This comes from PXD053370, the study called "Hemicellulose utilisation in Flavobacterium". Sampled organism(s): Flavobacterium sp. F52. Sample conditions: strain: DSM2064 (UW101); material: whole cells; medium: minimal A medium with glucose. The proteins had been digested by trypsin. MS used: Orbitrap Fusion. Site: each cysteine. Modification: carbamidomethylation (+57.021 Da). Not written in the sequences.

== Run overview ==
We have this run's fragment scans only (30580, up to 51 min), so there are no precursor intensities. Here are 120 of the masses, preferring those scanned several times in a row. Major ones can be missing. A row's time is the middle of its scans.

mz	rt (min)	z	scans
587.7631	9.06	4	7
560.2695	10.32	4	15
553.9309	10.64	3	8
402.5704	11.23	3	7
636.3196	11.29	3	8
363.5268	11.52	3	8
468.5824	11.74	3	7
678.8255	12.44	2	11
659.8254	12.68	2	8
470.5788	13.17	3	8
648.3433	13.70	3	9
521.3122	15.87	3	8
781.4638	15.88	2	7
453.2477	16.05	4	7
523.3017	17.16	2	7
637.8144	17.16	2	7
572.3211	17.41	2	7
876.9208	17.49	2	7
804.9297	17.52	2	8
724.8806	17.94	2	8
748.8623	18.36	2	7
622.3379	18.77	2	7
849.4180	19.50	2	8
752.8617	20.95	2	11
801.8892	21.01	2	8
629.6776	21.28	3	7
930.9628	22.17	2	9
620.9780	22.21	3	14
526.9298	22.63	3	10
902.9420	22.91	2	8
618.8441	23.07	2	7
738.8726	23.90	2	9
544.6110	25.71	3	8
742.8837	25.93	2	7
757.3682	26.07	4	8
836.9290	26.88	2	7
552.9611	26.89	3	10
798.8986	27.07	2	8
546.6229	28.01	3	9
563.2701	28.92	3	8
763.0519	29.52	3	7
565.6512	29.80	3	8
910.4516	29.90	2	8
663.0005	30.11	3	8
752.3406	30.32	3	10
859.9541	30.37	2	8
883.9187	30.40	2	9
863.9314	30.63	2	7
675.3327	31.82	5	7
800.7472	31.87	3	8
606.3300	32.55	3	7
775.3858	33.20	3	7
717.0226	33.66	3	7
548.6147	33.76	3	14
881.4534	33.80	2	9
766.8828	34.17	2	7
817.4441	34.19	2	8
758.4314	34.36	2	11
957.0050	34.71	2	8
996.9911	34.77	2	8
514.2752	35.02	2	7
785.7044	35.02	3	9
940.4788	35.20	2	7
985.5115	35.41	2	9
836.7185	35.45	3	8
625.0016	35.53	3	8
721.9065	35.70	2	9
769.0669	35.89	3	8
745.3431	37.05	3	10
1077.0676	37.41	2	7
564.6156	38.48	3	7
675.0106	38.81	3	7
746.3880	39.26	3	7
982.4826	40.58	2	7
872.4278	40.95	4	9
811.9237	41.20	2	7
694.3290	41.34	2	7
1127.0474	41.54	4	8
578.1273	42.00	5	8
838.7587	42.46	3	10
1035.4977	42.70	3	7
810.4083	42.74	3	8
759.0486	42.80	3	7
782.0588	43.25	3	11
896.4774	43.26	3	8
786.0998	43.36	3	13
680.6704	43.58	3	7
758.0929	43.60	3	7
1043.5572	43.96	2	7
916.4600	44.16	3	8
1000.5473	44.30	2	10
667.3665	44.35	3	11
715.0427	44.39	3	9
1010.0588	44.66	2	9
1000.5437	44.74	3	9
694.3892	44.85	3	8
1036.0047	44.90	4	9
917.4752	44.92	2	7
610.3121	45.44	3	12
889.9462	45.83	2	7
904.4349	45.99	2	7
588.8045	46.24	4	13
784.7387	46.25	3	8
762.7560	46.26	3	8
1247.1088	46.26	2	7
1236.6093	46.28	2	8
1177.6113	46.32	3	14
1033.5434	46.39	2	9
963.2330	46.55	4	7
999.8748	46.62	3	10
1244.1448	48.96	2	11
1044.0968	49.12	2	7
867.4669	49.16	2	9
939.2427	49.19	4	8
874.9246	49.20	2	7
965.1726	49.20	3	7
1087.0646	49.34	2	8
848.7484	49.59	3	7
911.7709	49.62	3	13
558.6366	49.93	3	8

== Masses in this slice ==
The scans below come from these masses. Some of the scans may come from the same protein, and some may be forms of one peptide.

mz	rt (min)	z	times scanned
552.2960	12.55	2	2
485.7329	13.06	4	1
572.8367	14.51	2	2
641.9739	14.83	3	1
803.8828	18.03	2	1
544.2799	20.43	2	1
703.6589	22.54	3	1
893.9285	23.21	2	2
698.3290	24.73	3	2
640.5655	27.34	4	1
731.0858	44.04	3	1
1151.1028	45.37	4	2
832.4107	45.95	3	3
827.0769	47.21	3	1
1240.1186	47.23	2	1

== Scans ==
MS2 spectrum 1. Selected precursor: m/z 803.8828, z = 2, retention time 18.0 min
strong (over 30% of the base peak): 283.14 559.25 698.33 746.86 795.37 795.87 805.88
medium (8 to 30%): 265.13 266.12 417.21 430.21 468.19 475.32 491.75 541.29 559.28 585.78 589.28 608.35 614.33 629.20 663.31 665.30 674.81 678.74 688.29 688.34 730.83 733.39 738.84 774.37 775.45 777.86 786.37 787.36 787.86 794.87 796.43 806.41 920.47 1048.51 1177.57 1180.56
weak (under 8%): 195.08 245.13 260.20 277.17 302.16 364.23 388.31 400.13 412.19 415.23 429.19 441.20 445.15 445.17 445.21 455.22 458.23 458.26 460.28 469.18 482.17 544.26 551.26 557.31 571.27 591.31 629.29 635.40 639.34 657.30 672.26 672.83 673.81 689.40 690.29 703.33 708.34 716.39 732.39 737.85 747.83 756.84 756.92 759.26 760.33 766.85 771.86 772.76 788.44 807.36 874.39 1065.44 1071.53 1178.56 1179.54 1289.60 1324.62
First choice: NPAFEEGEEESKIK, firm
Matched peaks:
- 795.87: p-NH3^2+i
- 746.86: y13^2
- 795.37: p-NH3^2
- 283.14: b3
- 698.33: y12^2
- 559.25: b5
- 1048.51: y9
- 794.87: p-H2O^2
- 688.29: b6
- 430.21: b4
- 589.28: y10^2
- 1177.57: y10
- 730.83: b13^2
- 475.32: y4
- 265.13: b3-H2O
- 733.39: y6
- 260.20: y2
- 716.39: y6-NH3
- 412.19: b4-H2O
- 1324.62: y11
- 195.08: b2-NH3
- 737.85: y13-H2O^2
- 445.15: internal-EEGE
- 458.26: internal-ESKI

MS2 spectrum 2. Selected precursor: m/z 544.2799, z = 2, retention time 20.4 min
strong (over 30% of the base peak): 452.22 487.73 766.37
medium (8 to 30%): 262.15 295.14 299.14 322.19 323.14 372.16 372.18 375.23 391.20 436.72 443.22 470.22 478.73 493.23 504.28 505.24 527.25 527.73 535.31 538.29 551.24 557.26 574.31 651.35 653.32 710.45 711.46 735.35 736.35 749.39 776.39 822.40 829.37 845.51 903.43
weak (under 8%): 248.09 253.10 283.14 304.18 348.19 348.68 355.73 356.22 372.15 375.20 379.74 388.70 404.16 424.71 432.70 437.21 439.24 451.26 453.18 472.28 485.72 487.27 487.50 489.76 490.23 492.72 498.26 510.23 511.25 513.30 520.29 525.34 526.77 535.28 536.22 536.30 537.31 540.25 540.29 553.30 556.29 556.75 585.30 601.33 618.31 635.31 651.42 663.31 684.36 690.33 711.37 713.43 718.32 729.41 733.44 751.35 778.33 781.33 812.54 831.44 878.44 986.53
First choice: LAHDFLESR, firm
Source protein: Alcohol dehydrogenase (NU08_3013, A0A444VVW4, Flavobacterium anhuiense)
Matched peaks:
- 766.37: y6
- 452.22: y7^2
- 487.73: y8^2
- 651.35: y5
- 391.20: y3
- 504.28: y4
- 478.73: y8-H2O^2
- 262.15: y2
- 903.43: y7
- 322.19: b3
- 443.22: y7-H2O^2
- 535.28: p-H2O^2
- 304.18: b3-H2O
- 437.21: b4

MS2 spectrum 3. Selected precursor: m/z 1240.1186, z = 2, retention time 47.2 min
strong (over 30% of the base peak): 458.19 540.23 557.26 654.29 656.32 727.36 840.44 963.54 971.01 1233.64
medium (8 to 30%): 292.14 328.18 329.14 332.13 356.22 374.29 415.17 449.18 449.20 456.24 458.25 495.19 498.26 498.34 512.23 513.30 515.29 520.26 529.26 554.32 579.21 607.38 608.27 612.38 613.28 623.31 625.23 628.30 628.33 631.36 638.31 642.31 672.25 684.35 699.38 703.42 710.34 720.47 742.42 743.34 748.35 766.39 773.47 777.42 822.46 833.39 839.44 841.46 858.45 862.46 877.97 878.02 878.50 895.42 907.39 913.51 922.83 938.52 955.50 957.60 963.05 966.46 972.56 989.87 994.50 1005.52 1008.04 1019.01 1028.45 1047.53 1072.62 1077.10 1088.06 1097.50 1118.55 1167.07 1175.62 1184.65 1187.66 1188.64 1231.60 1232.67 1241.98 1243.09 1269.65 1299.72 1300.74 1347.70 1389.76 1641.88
First choice: YGGFDLLEMAIEGVQNLNPDRK, good
Matched peaks:
- 515.29: y4
- 1269.65: y11
- 895.42: b8
- 498.26: y4-NH3
- 1097.50: b10
- 839.44: y7-NH3
- 742.42: y6
- 1167.07: b21^2
- 1231.60: p-NH3^2

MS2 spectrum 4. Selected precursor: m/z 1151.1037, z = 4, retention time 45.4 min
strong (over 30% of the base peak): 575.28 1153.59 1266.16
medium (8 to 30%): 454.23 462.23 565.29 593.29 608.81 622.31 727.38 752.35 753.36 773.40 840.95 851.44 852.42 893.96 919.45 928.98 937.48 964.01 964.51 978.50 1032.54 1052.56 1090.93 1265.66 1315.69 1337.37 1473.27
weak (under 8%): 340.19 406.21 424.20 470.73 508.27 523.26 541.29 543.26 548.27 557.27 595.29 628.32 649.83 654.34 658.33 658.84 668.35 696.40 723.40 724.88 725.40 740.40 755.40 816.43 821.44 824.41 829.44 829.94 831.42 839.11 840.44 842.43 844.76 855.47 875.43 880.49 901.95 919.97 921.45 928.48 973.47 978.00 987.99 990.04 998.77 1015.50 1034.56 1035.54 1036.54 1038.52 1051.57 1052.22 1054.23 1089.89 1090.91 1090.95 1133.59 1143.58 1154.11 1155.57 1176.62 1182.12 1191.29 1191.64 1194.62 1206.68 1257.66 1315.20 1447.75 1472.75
First choice: unknown

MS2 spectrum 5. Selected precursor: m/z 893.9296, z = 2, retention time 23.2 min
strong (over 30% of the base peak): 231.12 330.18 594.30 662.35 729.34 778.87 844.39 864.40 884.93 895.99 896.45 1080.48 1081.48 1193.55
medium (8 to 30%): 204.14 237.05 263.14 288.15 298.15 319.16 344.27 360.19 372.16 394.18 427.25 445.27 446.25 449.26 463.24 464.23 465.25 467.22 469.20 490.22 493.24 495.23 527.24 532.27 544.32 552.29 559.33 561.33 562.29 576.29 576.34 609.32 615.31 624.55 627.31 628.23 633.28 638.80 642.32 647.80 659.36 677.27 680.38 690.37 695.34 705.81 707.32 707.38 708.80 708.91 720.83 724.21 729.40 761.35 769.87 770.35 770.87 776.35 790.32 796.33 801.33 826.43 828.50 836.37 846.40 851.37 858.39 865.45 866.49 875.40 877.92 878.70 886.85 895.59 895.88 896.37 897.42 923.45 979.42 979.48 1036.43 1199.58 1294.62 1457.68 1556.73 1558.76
First choice: VMVYTLTDSDTNKDGK, firm
Source protein: Putative lipoprotein (BB050_02388, A0A1G5JIE0, Flavobacterium anhuiense)
Matched peaks:
- 729.34: y13^2
- 330.18: b3
- 778.87: y14^2
- 662.35: y6
- 884.93: p-H2O^2
- 864.40: y8
- 844.39: y15^2
- 1081.48: y10+i
- 1080.48: y10
- 1193.55: y11
- 231.12: b2
- 594.30: b5
- 979.42: y9
- 1294.62: y12
- 495.23: internal-MVYT
- 707.38: b6
- 647.80: y12^2
- 638.80: y12-H2O^2
- 923.45: b8
- 720.83: y13-NH3^2
- 576.29: b5-H2O
- 493.24: b4
- 769.87: y14-H2O^2
- 319.16: y3
- 1556.73: y14
- 490.22: y9^2
- 1457.68: y13
- 204.14: y2
- 394.18: internal-MVY
- 846.40: y8-H2O
- 770.35: y14-NH3^2
- 465.25: a4

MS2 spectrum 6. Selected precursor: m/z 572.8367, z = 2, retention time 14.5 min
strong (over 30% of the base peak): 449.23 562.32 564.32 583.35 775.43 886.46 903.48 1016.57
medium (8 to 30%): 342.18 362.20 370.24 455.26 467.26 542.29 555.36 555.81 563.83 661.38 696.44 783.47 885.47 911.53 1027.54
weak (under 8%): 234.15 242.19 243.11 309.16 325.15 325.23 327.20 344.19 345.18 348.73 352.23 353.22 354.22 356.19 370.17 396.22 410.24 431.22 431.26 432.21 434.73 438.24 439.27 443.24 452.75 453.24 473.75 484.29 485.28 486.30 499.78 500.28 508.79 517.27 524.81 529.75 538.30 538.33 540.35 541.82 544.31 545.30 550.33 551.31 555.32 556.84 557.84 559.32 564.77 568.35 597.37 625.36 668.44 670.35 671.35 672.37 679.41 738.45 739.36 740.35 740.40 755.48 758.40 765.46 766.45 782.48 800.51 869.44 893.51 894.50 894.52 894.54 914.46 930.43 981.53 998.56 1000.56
First choice: KIQNVLSQSK, firm
Matched peaks:
- 903.48: y8
- 564.32: p-NH3^2
- 775.43: y7
- 449.23: y4
- 562.32: y5
- 583.35: b5
- 1016.57: y9
- 886.46: y8-NH3
- 696.44: b6
- 563.83: p-H2O^2
- 661.38: y6
- 342.18: internal-QNV
- 911.53: b8
- 783.47: b7
- 555.36: a5
- 362.20: y3
- 467.26: b4-NH3
- 370.24: b3
- 885.47: y8-H2O
- 455.26: internal-IQNV
- 679.41: b6-NH3
- 544.31: y5-H2O
- 758.40: y7-NH3
- 344.19: y3-H2O
- 345.18: y3-NH3
- 443.24: y8-H2O^2
- 431.22: y4-H2O
- 432.21: y4-NH3
- 765.46: b7-H2O
- 353.22: b3-NH3
- 766.45: b7-NH3
- 356.19: internal-IQN
- 352.23: b3-H2O
- 668.44: a6
- 484.29: b4
- 755.48: a7
- 998.56: b9
- 508.79: y9^2
- 500.28: y9-NH3^2
- 327.20: internal-NVL
- 545.30: y5-NH3
- 981.53: b9-NH3
- 894.50: b8-NH3
- 242.19: b2
- 243.11: internal-QN
- 893.51: b8-H2O
- 499.78: b9^2

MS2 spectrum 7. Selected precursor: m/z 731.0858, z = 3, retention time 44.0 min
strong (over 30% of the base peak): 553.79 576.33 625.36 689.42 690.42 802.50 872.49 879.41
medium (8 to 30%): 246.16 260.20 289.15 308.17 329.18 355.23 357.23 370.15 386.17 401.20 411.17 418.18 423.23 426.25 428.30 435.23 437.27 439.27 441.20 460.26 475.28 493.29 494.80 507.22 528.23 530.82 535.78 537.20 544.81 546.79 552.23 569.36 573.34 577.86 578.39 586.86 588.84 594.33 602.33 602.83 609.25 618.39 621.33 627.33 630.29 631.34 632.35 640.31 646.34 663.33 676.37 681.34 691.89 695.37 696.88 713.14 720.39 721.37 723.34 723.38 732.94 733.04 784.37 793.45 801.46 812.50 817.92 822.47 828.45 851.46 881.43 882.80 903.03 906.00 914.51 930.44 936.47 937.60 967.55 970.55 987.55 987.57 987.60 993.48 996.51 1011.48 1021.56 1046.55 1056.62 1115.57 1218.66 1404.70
First choice: GETVLIHAVAGGVGQILTQISK, good
Source protein: Alcohol dehydrogenase (NU08_3013, A0A444VVW4, Flavobacterium anhuiense)
Matched peaks:
- 576.33: y5
- 689.42: y6
- 802.50: y7
- 987.57: y9
- 695.37: b15^2
- 970.55: y9-NH3
- 903.03: y18^2
- 631.34: b14^2
- 475.28: y4
- 602.83: b13^2

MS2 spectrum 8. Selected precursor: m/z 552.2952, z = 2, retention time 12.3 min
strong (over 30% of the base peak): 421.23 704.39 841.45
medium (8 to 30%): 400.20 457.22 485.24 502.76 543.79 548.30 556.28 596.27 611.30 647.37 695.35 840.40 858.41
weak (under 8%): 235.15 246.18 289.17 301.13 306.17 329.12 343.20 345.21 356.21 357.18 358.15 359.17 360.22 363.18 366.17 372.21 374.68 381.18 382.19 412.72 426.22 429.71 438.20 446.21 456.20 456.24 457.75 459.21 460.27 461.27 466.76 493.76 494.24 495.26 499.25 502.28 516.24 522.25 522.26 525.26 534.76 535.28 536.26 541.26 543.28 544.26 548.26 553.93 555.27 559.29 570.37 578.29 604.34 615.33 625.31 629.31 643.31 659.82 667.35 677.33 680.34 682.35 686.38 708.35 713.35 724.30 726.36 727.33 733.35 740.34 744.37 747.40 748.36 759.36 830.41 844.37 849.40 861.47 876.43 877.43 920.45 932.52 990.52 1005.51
First choice: VYHGVSTNVK, firm
Matched peaks:
- 704.39: y7
- 421.23: y8^2
- 841.45: y8
- 502.76: y9^2
- 400.20: b3
- 548.30: y5
- 647.37: y6
- 556.28: b5
- 840.40: b8-H2O
- 858.41: b8
- 457.22: b4
- 543.79: p-NH3^2
- 246.18: y2
- 360.22: y3
- 382.19: b3-H2O
- 686.38: y7-H2O
- 343.20: y3-NH3
- 543.28: p-H2O^2
- 301.13: internal-YH
- 381.18: internal-HGVS
- 744.37: b7
- 429.71: b8^2
- 643.31: b6
- 235.15: a2
- 625.31: b6-H2O
- 726.36: b7-H2O
- 830.41: a8
- 494.24: y9-NH3^2
- 412.72: y8-NH3^2
- 615.33: a6
- 493.76: y9-H2O^2
- 461.27: y4

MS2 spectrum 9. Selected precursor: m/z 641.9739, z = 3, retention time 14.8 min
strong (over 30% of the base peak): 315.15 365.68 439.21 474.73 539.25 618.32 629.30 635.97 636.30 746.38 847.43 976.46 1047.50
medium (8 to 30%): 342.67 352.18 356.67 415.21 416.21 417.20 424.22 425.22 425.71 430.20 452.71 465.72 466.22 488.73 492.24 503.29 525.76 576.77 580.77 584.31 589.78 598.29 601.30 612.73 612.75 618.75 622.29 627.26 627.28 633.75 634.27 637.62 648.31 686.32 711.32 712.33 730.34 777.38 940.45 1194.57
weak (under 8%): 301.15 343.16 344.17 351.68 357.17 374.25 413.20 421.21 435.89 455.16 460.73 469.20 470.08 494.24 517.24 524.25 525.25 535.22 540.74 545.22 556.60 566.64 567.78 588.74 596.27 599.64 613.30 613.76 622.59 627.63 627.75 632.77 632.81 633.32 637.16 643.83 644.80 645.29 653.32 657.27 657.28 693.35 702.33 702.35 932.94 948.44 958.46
First choice: RFMGHTFAETQDEAKR, firm
Matched peaks:
- 636.30: p-NH3^3
- 847.43: y7
- 474.73: b8^2
- 635.97: p-H2O^3
- 365.68: b6^2
- 629.30: b5
- 539.25: b9^2
- 746.38: y6
- 439.21: b7^2
- 618.32: y5
- 976.46: y8
- 1047.50: y9
- 315.15: b5^2
- 648.31: y11^2
- 580.77: b10-H2O^2
- 430.20: b7-H2O^2
- 730.34: b6
- 356.67: b6-H2O^2
- 465.72: b8-H2O^2
- 417.20: b3-H2O
- 589.78: b10^2
- 492.24: b4
- 712.33: b6-H2O
- 503.29: y4
- 1194.57: y10
- 601.30: y5-NH3
- 711.32: b12^2
- 424.22: y7^2
- 466.22: b8-NH3^2
- 488.73: y8^2
- 415.21: y7-H2O^2
- 958.46: y8-H2O
- 645.29: b11-NH3^2
- 374.25: y3
- 702.35: a6
- 524.25: y9^2
- 644.80: b11-H2O^2
- 301.15: y5-NH3^2
- 948.44: b8

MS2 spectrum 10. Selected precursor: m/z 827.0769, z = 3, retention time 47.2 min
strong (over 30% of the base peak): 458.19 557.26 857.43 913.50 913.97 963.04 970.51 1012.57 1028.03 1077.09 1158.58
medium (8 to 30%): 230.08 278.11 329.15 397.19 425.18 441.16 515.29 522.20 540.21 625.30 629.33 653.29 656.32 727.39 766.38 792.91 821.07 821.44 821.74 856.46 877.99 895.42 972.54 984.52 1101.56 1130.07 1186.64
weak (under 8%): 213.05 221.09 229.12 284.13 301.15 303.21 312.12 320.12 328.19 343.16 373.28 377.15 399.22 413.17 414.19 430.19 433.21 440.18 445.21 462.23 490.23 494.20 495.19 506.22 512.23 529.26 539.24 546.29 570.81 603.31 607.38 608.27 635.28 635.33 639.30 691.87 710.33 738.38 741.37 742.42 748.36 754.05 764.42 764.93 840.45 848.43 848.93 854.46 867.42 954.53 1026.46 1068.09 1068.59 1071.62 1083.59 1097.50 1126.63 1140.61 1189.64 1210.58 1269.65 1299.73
The same neutral mass as scan 3, in a different charge state and at about the same time. Shared peaks include that scan's b8, b10, y4, y6 and y11.
First choice: YGGFDLLEMAIEGVQNLNPDRK, firm
Matched peaks:
- 913.97: y16^2
- 857.43: y15^2
- 1028.03: y18^2
- 1158.58: y21^2
- 970.51: y17^2
- 540.21: b5
- 1130.07: y20^2
- 792.91: y14^2
- 397.19: a4
- 727.39: y13^2
- 515.29: y4
- 278.11: b3
- 653.29: b6
- 1101.56: y19^2
- 766.38: b7
- 625.30: a6
- 629.33: y5
- 984.52: y8
- 856.46: y7
- 425.18: b4
- 522.20: b5-H2O
- 821.07: p-H2O^3
- 895.42: b8
- 1140.61: y10
- 691.87: y12^2
- 738.38: a7
- 303.21: y2
- 570.81: y10^2
- 635.33: y11^2
- 635.28: b6-H2O
- 1269.65: y11
- 377.15: internal-GGFD
- 1097.50: b10
- 221.09: b2
- 742.42: y6
- 445.21: internal-LEMA
- 399.22: internal-IEGV
- 1026.46: b9
- 320.12: internal-GFD
- 848.93: y15-H2O^2+i
- 414.19: internal-EGVQ
- 433.21: internal-GFDL
- 748.36: b7-H2O
- 848.43: y15-H2O^2
- 1083.59: y9
- 1210.58: b11
- 867.42: a8
Probable co-eluting peptide: DNVEVVAINDLLDVDHLAYLLK (3+), giving b2 230.08, b3 329.15, y3 373.28, b4 458.19, b5 557.26, y5 607.38, b6 656.32, b8 840.45, y9 1071.62, y10 1186.64, y11 1299.73

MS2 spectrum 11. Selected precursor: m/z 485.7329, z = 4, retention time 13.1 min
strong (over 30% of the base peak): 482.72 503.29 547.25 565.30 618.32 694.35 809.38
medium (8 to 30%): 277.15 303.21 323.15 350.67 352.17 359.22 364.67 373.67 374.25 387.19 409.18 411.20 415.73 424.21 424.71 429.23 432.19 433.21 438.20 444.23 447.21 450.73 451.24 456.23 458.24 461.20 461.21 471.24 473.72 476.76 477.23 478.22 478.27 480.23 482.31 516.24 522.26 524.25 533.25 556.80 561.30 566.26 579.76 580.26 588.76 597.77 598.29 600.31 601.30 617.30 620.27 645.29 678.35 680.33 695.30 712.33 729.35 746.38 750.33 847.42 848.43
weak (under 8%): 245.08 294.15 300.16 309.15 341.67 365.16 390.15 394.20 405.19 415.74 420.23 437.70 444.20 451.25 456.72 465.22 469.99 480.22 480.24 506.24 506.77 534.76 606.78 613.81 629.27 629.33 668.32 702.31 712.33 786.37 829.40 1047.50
Compared with scan 9, this peptide measures about 16.00 Da heavier. The peaks in common include that scan's y3, y4, y5, y6, y7, y7^2, y9 and y9^2. Moved by the same mass, divided by the ion's charge: scan 9's b5 to 645.29, b5^2 to 323.15, b6^2 to 373.67, b7^2 to 447.21, b8^2 to 482.72.
First choice: RFM(+15.99)GHTFAETQDEAKR, firm
Matched peaks:
- 618.32: y5
- 547.25: b9^2
- 503.29: y4
- 482.72: b8^2
- 374.25: y3
- 729.35: y6-NH3
- 433.21: b3-H2O
- 447.21: b7^2
- 746.38: y6
- 645.29: b5
- 323.15: b5^2
- 597.77: b10^2
- 373.67: b6^2
- 473.72: b8-H2O^2
- 438.20: b7-H2O^2
- 424.21: y7^2
- 444.23: b4-CH4SO
- 303.21: y2
- 588.76: b10-H2O^2
- 847.42: y7
- 524.25: y9^2
- 600.31: y5-H2O
- 601.30: y5-NH3
- 364.67: b6-H2O^2
- 829.40: y7-H2O
- 1047.50: y9
- 480.22: y8-NH3^2
- 365.16: b6-NH3^2
- 444.20: internal-DEAK

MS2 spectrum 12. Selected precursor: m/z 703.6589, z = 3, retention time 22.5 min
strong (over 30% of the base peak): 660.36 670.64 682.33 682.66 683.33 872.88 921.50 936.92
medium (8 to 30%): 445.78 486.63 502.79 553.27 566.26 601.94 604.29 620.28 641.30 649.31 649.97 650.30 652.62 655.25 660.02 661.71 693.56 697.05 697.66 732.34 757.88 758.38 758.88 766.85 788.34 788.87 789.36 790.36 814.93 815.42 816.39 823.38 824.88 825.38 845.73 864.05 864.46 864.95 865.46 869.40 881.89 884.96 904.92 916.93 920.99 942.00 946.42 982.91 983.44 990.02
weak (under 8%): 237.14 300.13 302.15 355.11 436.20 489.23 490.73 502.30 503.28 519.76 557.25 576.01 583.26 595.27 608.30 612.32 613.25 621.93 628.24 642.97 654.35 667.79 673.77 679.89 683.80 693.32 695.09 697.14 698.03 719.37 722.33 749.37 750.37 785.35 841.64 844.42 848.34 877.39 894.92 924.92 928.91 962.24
First choice: VHKDSERDYWM(+15.99)IADEAK, good
Matched peaks:
- 670.64: y16^3
- 936.92: y15^2
- 682.66: p-CH4SO^3+i
- 872.88: y14^2
- 682.33: p-CH4SO^3
- 946.42: b15^2
- 697.66: p-H2O^3
- 904.92: y15-CH4SO^2
- 881.89: b14^2
- 650.30: b10-NH3^2
- 788.87: b12^2
- 557.25: b9-NH3^2
- 237.14: b2

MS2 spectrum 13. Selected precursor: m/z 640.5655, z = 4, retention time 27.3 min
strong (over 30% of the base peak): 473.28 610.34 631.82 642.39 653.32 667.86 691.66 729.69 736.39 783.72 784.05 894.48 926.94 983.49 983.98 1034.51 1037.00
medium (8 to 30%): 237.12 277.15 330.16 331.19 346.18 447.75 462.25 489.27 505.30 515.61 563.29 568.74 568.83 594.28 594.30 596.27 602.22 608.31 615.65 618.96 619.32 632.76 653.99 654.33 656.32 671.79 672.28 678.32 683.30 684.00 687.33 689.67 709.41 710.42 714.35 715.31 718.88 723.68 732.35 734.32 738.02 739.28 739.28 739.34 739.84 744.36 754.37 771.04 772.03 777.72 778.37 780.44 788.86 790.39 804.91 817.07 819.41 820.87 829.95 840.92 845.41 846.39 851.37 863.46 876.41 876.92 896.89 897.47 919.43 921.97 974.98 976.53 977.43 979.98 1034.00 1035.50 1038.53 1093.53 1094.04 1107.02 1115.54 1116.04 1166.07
Against scan 5, this peptide measures about 772.39 Da heavier. The peaks in common include that scan's b5. Moved by the same mass, divided by the ion's charge: that scan's y2 to 976.53 (y9 here), y9^2 to 876.41 (y16^2 here), y12^2 to 1034.00 (y19^2 here), y13^2 to 1115.54 (y20^2 here).
First choice: VMVYTLTDSDTNKDGKIDTSDIK, firm
Source protein: Putative lipoprotein (BB050_02388, A0A1G5JIE0, Flavobacterium anhuiense)
Matched peaks:
- 926.94: y17^2
- 983.98: y18^2+i
- 610.34: y11^2
- 983.49: y18^2
- 1034.00: y19^2
- 876.92: y16^2+i
- 689.67: y19^3
- 678.32: y6
- 1116.04: y20^2+i
- 876.41: y16^2
- 462.25: y4
- 594.30: b5
- 563.29: y5
- 820.87: b15^2
- 976.53: y9
- 1107.02: y20-NH3^2
- 974.98: y18-NH3^2
- 1115.54: y20^2

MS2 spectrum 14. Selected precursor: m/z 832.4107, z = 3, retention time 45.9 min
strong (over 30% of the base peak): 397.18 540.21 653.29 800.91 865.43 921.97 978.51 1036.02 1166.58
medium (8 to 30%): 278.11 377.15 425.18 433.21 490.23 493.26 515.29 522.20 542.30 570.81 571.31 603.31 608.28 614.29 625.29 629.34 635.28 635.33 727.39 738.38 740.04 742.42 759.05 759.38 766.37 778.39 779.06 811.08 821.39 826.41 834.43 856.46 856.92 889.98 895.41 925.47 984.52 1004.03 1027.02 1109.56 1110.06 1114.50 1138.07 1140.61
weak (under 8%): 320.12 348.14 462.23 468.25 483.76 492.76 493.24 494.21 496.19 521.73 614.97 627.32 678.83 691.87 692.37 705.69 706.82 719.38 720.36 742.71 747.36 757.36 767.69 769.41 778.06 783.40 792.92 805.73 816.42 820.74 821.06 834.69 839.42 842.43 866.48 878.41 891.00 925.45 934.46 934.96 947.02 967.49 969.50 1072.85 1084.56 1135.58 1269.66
Against scan 3, the neutral mass is about 15.99 Da heavier. The peaks in common include that scan's b8, y4, y6 and y11.
First choice: YGGFDLLEM(+15.99)AIEGVQNLNPDRK, firm
Matched peaks:
- 921.97: y16^2
- 1036.02: y18^2
- 865.43: y15^2
- 978.51: y17^2
- 540.21: b5
- 1166.58: y21^2
- 653.29: b6
- 397.18: a4
- 800.91: y14^2
- 625.29: a6
- 1138.07: y20^2
- 766.37: b7
- 635.33: y11^2
- 1110.06: y19^2+i
- 629.34: y5
- 515.29: y4
- 811.08: p-CH4SO^3
- 759.38: y20^3+i
- 727.39: y13^2
- 826.41: p-H2O^3
- 278.11: b3
- 425.18: b4
- 856.46: y7
- 522.20: b5-H2O
- 1109.56: y19^2
- 571.31: y10^2+i
- 635.28: b6-H2O
- 742.42: y6
- 738.38: a7
- 570.81: y10^2
- 889.98: y16-CH4SO^2
- 1140.61: y10
- 740.04: y19^3
- 759.05: y20^3
- 895.41: b8
- 377.15: internal-GGFD
- 856.92: y15-NH3^2
- 984.52: y8
- 542.30: y9^2
- 433.21: internal-GFDL
- 1027.02: y18-H2O^2
- 1004.03: y18-CH4SO^2
- 692.37: y12^2+i
- 492.76: y8^2
- 1269.66: y11
- 967.49: y8-NH3
- 483.76: y8-H2O^2
- 969.50: y17-H2O^2
- 320.12: internal-GFD
- 691.87: y12^2
- 839.42: y7-NH3
- 778.06: y21^3

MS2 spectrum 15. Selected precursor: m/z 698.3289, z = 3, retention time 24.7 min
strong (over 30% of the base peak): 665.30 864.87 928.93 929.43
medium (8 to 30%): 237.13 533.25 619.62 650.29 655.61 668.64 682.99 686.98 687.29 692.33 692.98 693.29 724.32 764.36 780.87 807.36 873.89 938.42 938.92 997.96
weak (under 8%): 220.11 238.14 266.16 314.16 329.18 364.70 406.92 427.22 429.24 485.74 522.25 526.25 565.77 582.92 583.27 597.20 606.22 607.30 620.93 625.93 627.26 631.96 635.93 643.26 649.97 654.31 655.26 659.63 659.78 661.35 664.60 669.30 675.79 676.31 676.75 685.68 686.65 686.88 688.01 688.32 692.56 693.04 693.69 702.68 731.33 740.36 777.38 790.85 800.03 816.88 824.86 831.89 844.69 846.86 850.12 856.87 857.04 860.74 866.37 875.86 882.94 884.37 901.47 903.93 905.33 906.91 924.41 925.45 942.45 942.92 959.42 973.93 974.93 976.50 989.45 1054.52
Against scan 12, the neutral mass is about 15.99 Da lighter. Shared peaks include that scan's b2. Shifted by that mass, divided by the ion's charge: scan 12's b12^2 to 780.87, b14^2 to 873.89, b15^2 to 938.42, y14^2 to 864.87, y15^2 to 928.93.
First choice: VHKDSERDYWMIADEAK, firm
Matched peaks:
- 929.43: b15-H2O^2
- 665.30: y16^3
- 928.93: y15^2
- 864.87: y14^2
- 938.92: b15^2+i
- 938.42: b15^2
- 237.13: b2
- 724.32: b11^2
- 692.33: p-H2O^3
- 533.25: y5
- 873.89: b14^2
- 807.36: y13^2
- 650.29: b10-NH3^2
- 780.87: b12^2
- 619.62: y15^3
- 777.38: y7
- 565.77: b9^2
- 973.93: b16^2
- 329.18: y3-H2O

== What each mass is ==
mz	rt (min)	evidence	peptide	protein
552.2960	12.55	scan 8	VYHGVSTNVK	-
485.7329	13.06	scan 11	RFM(+15.99)GHTFAETQDEAKR	-
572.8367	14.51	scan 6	KIQNVLSQSK	-
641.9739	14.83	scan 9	RFMGHTFAETQDEAKR	-
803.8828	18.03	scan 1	NPAFEEGEEESKIK	-
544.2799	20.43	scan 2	LAHDFLESR	Alcohol dehydrogenase (A0A444VVW4)
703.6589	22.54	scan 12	VHKDSERDYWM(+15.99)IADEAK	-
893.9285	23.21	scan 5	VMVYTLTDSDTNKDGK	Putative lipoprotein (A0A1G5JIE0)
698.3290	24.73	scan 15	VHKDSERDYWMIADEAK	-
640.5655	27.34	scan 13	VMVYTLTDSDTNKDGKIDTSDIK	Putative lipoprotein (A0A1G5JIE0)
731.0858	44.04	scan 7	GETVLIHAVAGGVGQILTQISK	Alcohol dehydrogenase (A0A444VVW4)
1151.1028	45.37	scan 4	unassigned	-
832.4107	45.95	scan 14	YGGFDLLEM(+15.99)AIEGVQNLNPDRK	-
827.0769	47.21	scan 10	YGGFDLLEMAIEGVQNLNPDRK	-
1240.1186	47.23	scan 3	YGGFDLLEMAIEGVQNLNPDRK	-

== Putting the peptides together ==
- Scans 2 and 7: 2 peptides of Alcohol dehydrogenase (NU08_3013, A0A444VVW4, Flavobacterium anhuiense). These scans cover residues 139-160 and 301-309 of its 319 residues.
- Scans 5 and 13: 2 peptides of Putative lipoprotein (BB050_02388, A0A1G5JIE0, Flavobacterium anhuiense). These scans cover residues 143-165 of its 239 residues.